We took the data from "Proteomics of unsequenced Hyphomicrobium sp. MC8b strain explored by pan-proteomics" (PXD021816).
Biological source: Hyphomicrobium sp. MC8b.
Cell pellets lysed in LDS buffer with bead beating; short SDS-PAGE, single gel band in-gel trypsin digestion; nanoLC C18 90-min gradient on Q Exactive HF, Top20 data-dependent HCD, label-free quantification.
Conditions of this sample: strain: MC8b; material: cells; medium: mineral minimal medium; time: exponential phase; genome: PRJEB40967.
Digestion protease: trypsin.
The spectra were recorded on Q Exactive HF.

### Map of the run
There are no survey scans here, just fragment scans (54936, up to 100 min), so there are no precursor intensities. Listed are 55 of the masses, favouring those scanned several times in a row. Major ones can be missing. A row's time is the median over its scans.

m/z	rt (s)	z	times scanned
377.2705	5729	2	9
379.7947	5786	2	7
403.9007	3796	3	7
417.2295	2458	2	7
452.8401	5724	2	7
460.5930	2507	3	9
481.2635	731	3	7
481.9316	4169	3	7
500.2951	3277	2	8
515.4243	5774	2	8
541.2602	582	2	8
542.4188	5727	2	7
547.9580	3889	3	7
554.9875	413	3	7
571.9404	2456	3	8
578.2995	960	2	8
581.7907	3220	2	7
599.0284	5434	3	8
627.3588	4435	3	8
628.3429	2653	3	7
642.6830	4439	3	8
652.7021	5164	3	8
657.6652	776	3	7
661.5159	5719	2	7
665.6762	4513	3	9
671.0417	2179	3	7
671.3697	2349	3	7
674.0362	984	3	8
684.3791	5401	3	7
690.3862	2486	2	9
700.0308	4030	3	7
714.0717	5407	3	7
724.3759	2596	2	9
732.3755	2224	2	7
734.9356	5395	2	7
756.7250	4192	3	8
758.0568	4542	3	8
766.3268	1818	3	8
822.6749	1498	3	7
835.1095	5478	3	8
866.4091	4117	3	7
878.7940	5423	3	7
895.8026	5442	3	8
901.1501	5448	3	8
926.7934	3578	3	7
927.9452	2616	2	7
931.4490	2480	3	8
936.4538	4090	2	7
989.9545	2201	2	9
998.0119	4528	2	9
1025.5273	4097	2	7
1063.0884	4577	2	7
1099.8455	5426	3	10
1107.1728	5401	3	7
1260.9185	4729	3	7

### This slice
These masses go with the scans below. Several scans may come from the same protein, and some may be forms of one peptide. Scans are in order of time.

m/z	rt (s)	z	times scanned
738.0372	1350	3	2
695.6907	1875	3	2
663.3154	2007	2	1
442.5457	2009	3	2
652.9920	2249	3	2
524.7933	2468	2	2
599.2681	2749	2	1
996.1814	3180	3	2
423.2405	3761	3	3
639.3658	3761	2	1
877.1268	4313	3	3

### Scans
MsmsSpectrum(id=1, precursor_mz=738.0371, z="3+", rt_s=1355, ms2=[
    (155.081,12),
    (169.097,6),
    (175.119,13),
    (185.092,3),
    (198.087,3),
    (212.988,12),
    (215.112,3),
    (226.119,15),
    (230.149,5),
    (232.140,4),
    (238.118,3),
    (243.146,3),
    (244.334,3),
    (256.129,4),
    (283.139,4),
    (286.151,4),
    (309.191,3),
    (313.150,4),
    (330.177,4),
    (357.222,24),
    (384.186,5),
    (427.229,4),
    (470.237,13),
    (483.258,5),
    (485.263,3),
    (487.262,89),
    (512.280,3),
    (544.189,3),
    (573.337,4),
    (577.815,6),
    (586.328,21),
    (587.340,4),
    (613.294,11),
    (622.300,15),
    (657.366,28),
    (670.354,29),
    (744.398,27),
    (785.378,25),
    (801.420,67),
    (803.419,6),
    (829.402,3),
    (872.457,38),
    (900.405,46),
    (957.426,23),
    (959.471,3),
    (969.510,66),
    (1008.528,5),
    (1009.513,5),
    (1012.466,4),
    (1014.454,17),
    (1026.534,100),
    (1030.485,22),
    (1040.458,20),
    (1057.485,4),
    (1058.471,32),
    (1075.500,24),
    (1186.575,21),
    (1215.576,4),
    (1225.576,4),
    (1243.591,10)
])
Proposed peptide: IVRP[+15.9949]SDDDGSKGPAGSAVPSAGR, fair
From: ATP-dependent zinc metalloprotease FtsH (ftsH, A0A1I7MZQ3, Hyphomicrobium facile), if the peptide is right
Ions assigned: 1026.534 [y12]; 487.262 [y5]; 801.420 [y9]; 969.510 [y11]; 872.457 [y10]; 1058.471 [b10]; 657.366 [y7]; 744.398 [y8]; 1030.485 [a10]; 586.328 [y6]; 1186.575 [b11]; 1040.458 [b10-H2O]; 226.119 [internal GPA]; 622.300 [b12^2]; 470.237 [y5-NH3]; 175.119 [y1]; 155.081 [internal GP]; 613.294 [b12-H2O^2]; 1243.591 [b12]; 169.097 [internal PA]; 577.815 [y13^2]; 1009.513 [y12-NH3]; 384.186 [internal PAGSA]; 1008.528 [y12-H2O]; 483.258 [internal PAGSAV]; 1225.576 [b12-H2O]; 232.140 [y2]; 313.150 [internal PAGS]; 286.151 [y3-NH3]; 256.129 [internal PSA]; 330.177 [internal GSKG]; 283.139 [internal GPAG]; 485.263 [y11^2]; 215.112 [y2-NH3]; 238.118 [internal PSA-H2O]; 185.092 [internal PS]

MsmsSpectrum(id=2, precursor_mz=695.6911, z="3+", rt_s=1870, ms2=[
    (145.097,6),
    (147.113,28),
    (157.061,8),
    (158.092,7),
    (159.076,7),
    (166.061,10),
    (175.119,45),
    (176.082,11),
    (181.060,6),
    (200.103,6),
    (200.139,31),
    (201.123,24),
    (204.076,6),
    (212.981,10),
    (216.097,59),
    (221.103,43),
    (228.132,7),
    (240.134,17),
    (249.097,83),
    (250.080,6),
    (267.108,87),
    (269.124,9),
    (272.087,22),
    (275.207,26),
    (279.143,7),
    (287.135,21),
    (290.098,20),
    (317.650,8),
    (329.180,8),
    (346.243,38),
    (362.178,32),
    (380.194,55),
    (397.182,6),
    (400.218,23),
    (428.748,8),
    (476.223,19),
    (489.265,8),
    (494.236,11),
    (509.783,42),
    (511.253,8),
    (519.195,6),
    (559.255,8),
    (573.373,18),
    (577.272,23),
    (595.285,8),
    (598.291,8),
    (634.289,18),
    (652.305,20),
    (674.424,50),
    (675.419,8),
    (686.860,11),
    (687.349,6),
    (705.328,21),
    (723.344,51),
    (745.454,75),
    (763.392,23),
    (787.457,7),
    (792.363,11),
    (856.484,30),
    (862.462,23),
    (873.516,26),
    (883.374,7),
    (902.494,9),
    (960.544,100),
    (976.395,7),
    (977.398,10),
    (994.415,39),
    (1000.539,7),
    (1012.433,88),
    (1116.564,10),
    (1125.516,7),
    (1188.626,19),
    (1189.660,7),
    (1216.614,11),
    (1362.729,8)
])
Proposed peptide: EHLNTGASSDISQATNIAKK, firm
From: ATP-dependent zinc metalloprotease FtsH (ftsH, A0A1I7MZQ3, Hyphomicrobium facile)
Ions assigned: 960.544 [y9]; 1012.433 [b10]; 267.108 [b2]; 249.097 [b2-H2O]; 745.454 [y7]; 216.097 [internal NT]; 380.194 [b3]; 723.344 [b7]; 674.424 [y6]; 994.415 [b10-H2O]; 346.243 [y3]; 362.178 [b7^2]; 200.139 [internal AK]; 856.484 [y8-NH3]; 147.113 [y1]; 873.516 [y8]; 275.207 [y2]; 201.123 [internal IS]; 577.272 [b5-H2O]; 400.218 [internal ISQA]; 272.087 [internal SSD-H2O]; 705.328 [b7-H2O]; 287.135 [internal SQA]; 652.305 [b6]; 290.098 [internal SSD]; 476.223 [b4-H2O]; 573.373 [y5]; 634.289 [b6-H2O]; 494.236 [b4]; 792.363 [b8-H2O]; 269.124 [internal SQA-H2O]; 595.285 [b5]; 329.180 [internal LNT]; 428.748 [y8-NH3^2]; 1362.729 [y13]; 317.650 [b6-H2O^2]; 1125.516 [b11]; 228.132 [internal LN]; 397.182 [b8-NH3^2]; 200.103 [internal QA]
Likely co-fragmented peptide: SAVDRVSTIASER/2 at m/z 695.87, with 159.076 [b2]; 175.119 [y1]; 763.392 [y7]; 862.462 [y8]; 1000.539 [b10]; 1216.614 [b12]

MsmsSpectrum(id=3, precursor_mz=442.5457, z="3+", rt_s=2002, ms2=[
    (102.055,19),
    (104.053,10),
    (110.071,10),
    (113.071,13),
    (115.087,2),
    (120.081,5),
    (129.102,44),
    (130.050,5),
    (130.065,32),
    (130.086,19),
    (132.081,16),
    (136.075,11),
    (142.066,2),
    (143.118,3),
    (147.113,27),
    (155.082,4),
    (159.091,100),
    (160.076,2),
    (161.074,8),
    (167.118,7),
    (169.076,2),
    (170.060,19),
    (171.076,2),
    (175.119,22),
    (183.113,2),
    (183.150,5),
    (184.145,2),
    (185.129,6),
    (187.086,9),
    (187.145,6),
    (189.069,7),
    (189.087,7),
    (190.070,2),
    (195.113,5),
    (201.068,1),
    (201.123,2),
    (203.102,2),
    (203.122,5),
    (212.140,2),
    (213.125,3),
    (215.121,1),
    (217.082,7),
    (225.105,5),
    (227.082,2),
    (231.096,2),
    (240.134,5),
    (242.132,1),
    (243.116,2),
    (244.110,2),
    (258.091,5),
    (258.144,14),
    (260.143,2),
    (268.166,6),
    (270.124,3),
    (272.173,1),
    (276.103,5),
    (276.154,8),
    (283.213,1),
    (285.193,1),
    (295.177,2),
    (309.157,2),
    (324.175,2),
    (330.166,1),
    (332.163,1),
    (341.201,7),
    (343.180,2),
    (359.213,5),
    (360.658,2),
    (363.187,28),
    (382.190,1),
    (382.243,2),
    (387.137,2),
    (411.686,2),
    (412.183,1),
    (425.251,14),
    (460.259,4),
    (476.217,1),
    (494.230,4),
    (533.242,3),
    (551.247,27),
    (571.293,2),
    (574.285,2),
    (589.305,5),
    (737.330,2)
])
Proposed peptide: unknown

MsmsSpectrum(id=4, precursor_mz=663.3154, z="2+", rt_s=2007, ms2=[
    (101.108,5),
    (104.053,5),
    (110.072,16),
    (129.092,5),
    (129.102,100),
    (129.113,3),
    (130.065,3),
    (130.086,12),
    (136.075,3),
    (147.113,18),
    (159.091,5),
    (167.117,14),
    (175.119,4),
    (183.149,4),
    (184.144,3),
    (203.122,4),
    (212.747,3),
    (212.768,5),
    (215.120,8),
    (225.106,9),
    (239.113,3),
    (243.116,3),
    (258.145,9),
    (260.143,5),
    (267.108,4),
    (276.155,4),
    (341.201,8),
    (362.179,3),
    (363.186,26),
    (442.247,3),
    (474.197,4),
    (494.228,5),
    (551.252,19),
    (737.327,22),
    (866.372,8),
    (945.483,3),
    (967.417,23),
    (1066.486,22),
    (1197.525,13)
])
Proposed peptide: unknown

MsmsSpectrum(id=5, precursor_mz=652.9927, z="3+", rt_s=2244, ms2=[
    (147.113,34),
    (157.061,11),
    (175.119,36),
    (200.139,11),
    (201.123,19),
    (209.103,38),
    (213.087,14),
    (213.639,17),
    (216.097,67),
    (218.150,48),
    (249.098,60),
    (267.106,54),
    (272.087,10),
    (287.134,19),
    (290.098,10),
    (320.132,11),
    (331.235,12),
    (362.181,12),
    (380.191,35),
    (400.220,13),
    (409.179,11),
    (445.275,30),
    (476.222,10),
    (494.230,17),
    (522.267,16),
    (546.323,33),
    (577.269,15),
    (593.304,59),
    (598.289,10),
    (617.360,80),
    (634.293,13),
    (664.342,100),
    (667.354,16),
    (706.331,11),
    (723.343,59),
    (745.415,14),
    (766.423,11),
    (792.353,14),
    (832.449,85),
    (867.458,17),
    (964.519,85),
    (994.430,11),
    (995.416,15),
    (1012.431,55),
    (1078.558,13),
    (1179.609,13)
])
Against scan 2, this peptide measures about 128.10 Da lighter. The peaks in common include that scan's b2, b3, b4, b7, b7^2, b10 and y1. Moved by the same mass: scan 2's y3 to 218.150 (y2 here), y5 to 445.275 (y4 here), y6 to 546.323 (y5 here), y7 to 617.360 (y6 here), y8 to 745.415 (y7 here).
Proposed peptide: EHLNTGASSDISQATNIAK, firm
From: ATP-dependent zinc metalloprotease FtsH (ftsH, A0A1I7MZQ3, Hyphomicrobium facile)
Ions assigned: 832.449 [y8]; 617.360 [y6]; 216.097 [internal NT]; 249.098 [b2-H2O]; 723.343 [b7]; 1012.431 [b10]; 267.106 [b2]; 218.150 [y2]; 380.191 [b3]; 147.113 [y1]; 546.323 [y5]; 445.275 [y4]; 201.123 [y2-NH3]; 287.134 [internal SQA]; 494.230 [b4]; 522.267 [y10-NH3^2]; 577.269 [b5-H2O]; 995.416 [b10-NH3]; 745.415 [y7]; 792.353 [b8-H2O]; 400.220 [internal ISQA]; 634.293 [b6-H2O]; 362.181 [b7^2]; 331.235 [y3]; 706.331 [b14^2]; 200.139 [y2-H2O]; 994.430 [b10-H2O]; 476.222 [b4-H2O]; 272.087 [internal SSD-H2O]; 290.098 [internal SSD]
Likely co-fragmented peptide: HAEALAAITNPTVNSYKR/3 at m/z 652.68, with 175.119 [y1]; 209.103 [b2]; 593.304 [b6]; 664.342 [b7]; 667.354 [y5]; 766.423 [y6]; 964.519 [y8]; 1078.558 [y9]; 1179.609 [y10]

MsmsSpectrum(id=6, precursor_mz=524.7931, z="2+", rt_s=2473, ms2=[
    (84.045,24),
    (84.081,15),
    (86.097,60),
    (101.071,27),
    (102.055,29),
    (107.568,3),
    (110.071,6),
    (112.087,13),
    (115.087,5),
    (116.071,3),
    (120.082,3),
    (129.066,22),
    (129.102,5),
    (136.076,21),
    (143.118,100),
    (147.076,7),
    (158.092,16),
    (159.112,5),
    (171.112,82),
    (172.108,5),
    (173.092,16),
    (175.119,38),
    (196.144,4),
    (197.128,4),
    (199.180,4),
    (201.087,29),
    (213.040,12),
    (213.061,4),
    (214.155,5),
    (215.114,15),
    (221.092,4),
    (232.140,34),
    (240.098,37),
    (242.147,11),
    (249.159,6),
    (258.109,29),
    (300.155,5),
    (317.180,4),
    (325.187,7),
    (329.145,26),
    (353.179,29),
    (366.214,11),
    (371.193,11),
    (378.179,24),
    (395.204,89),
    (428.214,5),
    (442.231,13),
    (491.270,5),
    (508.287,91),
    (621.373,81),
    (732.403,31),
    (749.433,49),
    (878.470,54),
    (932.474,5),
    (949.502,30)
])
Proposed peptide: VAEQIIYGR, firm
From: ATP-dependent zinc metalloprotease FtsH (ftsH, A0A1I7MZQ3, Hyphomicrobium facile)
Ions assigned: 143.118 [a2]; 508.287 [y4]; 395.204 [y3]; 171.112 [b2]; 621.373 [y5]; 86.097 [immonium L/I]; 878.470 [y7]; 749.433 [y6]; 175.119 [y1]; 240.098 [internal EQ-H2O]; 232.140 [y2]; 732.403 [y6-NH3]; 949.502 [y8]; 201.087 [internal AE]; 102.055 [immonium E]; 353.179 [internal EQI-H2O]; 258.109 [internal EQ]; 101.071 [immonium Q]; 329.145 [internal AEQ]; 84.045 [immonium E-H2O]; 378.179 [y3-NH3]; 136.076 [immonium Y]; 158.092 [y1-NH3]; 173.092 [internal AE-CO]; 215.114 [y2-NH3]; 112.087 [immonium R-NH3]; 442.231 [internal AEQI]; 371.193 [internal EQI]; 242.147 [internal QI]; 214.155 [internal QI-CO]; 932.474 [y8-NH3]; 300.155 [b3]; 428.214 [b4]; 221.092 [internal YG]

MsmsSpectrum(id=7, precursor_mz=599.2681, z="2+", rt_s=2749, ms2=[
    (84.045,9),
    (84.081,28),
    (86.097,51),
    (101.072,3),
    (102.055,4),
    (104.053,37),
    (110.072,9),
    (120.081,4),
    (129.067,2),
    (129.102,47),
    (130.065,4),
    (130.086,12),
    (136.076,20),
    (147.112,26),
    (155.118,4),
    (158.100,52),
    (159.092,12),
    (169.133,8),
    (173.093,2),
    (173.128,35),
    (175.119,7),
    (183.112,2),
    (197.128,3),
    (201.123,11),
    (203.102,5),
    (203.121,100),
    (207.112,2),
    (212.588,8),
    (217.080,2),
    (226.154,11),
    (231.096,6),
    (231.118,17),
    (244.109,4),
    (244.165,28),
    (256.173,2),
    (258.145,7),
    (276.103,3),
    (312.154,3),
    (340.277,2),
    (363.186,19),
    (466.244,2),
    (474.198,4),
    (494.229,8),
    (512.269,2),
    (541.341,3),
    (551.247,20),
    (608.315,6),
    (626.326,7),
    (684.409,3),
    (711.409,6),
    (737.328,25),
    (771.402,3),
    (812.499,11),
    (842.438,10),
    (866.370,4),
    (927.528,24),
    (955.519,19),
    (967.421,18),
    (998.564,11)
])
Proposed peptide: unknown

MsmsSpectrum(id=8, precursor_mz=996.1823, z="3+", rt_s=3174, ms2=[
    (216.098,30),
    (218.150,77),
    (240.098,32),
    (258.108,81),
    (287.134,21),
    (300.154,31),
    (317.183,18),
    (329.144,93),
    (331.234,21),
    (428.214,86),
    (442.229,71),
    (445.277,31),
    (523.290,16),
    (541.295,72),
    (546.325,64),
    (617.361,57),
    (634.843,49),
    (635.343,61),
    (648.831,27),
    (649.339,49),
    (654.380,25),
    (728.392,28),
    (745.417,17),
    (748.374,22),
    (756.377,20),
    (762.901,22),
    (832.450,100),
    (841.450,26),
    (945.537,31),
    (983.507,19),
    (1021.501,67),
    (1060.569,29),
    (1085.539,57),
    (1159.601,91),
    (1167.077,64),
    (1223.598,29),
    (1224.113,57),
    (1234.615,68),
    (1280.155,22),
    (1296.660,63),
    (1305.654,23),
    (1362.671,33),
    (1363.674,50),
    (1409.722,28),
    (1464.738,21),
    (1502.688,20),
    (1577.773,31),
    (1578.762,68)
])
Against scan 5, this peptide measures about 1029.57 Da heavier. Shared peaks include that scan's y2, y3, y4, y5, y6, y7 and y8. Moved by the same mass: that scan's b2 to 1296.660 (b11 here).
Proposed peptide: VAEQIIYGREHLNTGASSDISQATNIAK, firm
From: ATP-dependent zinc metalloprotease FtsH (ftsH, A0A1I7MZQ3, Hyphomicrobium facile)
Ions assigned: 832.450 [y8]; 329.144 [internal AEQ]; 1159.601 [b10]; 428.214 [b4]; 258.108 [internal EQ]; 218.150 [y2]; 541.295 [b5]; 442.229 [internal AEQI]; 1234.615 [y12]; 1021.501 [b19^2]; 1167.077 [y22^2]; 546.325 [y5]; 1296.660 [b11]; 1085.539 [y21^2]; 617.361 [y6]; 1363.674 [y14 M+1]; 1362.671 [y14]; 240.098 [internal EQ-H2O]; 1577.773 [y16]; 945.537 [y9]; 445.277 [y4]; 300.154 [b3]; 216.098 [internal NT]; 1060.569 [y10]; 1223.598 [y23^2]; 728.392 [y7-NH3]; 648.831 [b11^2]; 841.450 [b15^2]; 654.380 [b6]; 1305.654 [y13]; 1280.155 [y24^2]; 287.134 [internal SQA]; 331.234 [y3]; 745.417 [y7]; 523.290 [b5-H2O]

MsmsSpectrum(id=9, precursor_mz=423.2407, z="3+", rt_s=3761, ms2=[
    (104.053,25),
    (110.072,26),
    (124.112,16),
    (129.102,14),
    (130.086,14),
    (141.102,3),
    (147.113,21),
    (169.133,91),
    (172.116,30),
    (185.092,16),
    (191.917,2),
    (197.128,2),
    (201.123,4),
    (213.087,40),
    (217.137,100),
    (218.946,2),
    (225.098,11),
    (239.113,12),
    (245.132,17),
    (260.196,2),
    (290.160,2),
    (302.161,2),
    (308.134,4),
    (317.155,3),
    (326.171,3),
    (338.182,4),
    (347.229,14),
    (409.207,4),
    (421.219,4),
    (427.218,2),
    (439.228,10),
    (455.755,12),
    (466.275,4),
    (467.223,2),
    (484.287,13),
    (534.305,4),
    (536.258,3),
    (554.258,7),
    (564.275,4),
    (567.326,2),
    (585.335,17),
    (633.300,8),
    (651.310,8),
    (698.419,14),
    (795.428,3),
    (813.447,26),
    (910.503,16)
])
Proposed peptide: none found

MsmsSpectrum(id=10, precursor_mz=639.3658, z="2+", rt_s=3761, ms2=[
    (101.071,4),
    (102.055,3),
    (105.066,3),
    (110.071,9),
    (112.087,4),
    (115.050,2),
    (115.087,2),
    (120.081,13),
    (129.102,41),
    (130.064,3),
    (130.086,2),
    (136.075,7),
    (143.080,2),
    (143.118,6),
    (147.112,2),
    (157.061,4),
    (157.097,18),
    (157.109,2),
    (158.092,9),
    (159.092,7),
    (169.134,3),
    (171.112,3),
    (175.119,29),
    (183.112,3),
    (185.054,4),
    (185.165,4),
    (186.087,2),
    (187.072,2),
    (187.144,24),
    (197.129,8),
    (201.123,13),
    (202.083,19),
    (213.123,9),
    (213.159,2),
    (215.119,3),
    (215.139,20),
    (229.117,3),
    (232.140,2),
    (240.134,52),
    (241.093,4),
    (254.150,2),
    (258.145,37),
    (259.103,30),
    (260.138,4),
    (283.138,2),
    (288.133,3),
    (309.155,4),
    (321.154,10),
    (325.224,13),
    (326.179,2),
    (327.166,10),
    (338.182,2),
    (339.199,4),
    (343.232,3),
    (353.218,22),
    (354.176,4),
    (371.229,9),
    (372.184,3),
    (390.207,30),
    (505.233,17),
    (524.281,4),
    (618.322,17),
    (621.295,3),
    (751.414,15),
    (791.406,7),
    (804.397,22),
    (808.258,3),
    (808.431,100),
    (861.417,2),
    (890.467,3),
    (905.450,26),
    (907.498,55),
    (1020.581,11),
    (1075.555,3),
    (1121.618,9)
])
Proposed peptide: GVTLVGINSVYR, firm
From: Putative quinone oxidoreductase, YhdH/YhfP family (SAMN04488557_1895, A0A1I7NEZ9, Hyphomicrobium facile)
Ions assigned: 808.431 [y7]; 907.498 [y8]; 240.134 [b3-H2O]; 129.102 [a2]; 258.145 [b3]; 175.119 [y1]; 187.144 [internal TL-CO]; 353.218 [b4-H2O]; 215.139 [internal TL]; 202.083 [internal NS]; 157.097 [b2]; 751.414 [y6]; 201.123 [internal VT]; 1020.581 [y9]; 321.154 [y2-NH3]; 371.229 [b4]; 158.092 [y1-NH3]; 197.129 [internal TL-H2O]; 791.406 [y7-NH3]; 136.075 [immonium Y]; 143.118 [internal GI-CO]; 524.281 [y4]; 185.165 [internal LV-CO]; 112.087 [immonium R-NH3]; 343.232 [a4]; 183.112 [internal VT-H2O]; 621.295 [y5-NH3]; 171.112 [internal GI]; 890.467 [y8-NH3]; 338.182 [y2]; 213.159 [internal LV]; 157.109 [y1-H2O]

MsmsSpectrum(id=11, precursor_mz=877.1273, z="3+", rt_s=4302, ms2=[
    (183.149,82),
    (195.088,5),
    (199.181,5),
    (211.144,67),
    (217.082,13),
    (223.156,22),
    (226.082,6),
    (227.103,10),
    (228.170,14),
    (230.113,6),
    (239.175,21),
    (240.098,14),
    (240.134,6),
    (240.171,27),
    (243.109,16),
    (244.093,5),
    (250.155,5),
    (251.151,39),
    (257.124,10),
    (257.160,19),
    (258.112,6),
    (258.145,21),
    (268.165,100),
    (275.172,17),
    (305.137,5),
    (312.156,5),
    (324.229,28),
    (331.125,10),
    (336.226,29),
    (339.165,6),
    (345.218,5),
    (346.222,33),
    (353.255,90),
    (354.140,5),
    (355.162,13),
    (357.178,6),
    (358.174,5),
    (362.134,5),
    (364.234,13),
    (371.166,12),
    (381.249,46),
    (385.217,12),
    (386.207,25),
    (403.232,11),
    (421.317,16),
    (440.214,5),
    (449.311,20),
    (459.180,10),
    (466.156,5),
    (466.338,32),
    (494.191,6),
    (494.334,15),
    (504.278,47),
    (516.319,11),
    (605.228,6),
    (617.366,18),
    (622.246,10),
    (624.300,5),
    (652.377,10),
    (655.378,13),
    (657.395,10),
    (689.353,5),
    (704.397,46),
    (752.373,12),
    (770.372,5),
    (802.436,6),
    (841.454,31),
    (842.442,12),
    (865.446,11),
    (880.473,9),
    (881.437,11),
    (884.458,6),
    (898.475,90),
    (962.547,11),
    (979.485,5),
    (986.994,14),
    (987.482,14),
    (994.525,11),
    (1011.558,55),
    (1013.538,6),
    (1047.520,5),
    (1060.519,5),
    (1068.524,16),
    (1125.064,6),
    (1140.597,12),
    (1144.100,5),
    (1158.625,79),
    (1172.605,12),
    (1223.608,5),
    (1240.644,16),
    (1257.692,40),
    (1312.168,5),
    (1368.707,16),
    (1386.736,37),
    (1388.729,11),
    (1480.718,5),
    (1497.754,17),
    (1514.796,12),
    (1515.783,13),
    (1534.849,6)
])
Proposed peptide: LGPLLYSENQQEVFLGHSITQQK, firm
From: ATP-dependent zinc metalloprotease FtsH (ftsH, A0A1I7MZQ3, Hyphomicrobium facile)
Ions assigned: 268.165 [b3]; 898.475 [y8]; 353.255 [a4]; 183.149 [internal PL-CO]; 1158.625 [y10]; 211.144 [internal PL]; 1011.558 [y9]; 504.278 [y4]; 704.397 [y6]; 381.249 [b4]; 1257.692 [y11]; 1386.736 [y12]; 466.338 [a5]; 841.454 [y7]; 324.229 [internal PLL]; 240.171 [a3]; 386.207 [y3-NH3]; 258.145 [y2-NH3]; 257.160 [y2-H2O]; 617.366 [y5]; 1497.754 [y13-NH3]; 275.172 [y2]; 243.109 [internal NQ]; 1068.524 [y18^2]; 494.334 [b5]; 986.994 [y17^2]; 217.082 [internal SE]; 385.217 [y3-H2O]; 1172.605 [y20-H2O^2]; 1514.796 [y13]; 371.166 [internal NQQ]; 994.525 [y9-NH3]; 403.232 [y3]; 657.395 [b6]; 459.180 [internal SENQ]; 257.124 [internal QQ]; 331.125 [internal SEN]; 880.473 [y8-H2O]; 230.113 [internal TQ]; 494.191 [internal YSEN]; 357.178 [internal QEV]; 226.082 [internal EN-H2O]; 1125.064 [y19^2]; 339.165 [internal QEV-H2O]; 358.174 [internal TQQ]; 195.088 [internal GH]; 250.155 [b3-H2O]; 244.093 [internal EN]

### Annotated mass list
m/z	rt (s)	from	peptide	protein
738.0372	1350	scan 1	IVRP[+15.9949]SDDDGSKGPAGSAVPSAGR (uncertain)	ftsH, if the peptide is right
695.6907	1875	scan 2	EHLNTGASSDISQATNIAKK	ftsH
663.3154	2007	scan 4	unlabelled	-
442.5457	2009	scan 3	unlabelled	-
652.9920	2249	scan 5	EHLNTGASSDISQATNIAK	ftsH
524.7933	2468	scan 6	VAEQIIYGR	ftsH
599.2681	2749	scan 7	unlabelled	-
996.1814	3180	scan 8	VAEQIIYGREHLNTGASSDISQATNIAK	ftsH
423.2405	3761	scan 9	unlabelled	-
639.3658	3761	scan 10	GVTLVGINSVYR	Putative quinone oxidoreductase, YhdH/YhfP family (A0A1I7NEZ9)
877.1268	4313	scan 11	LGPLLYSENQQEVFLGHSITQQK	ftsH

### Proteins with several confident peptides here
- Scans 2, 5, 6, 8 and 11: 5 peptides of ATP-dependent zinc metalloprotease FtsH (ftsH, A0A1I7MZQ3, Hyphomicrobium facile). These scans cover residues 482-510 and 521-543 of its 650 residues. Scan 1 may belong here too.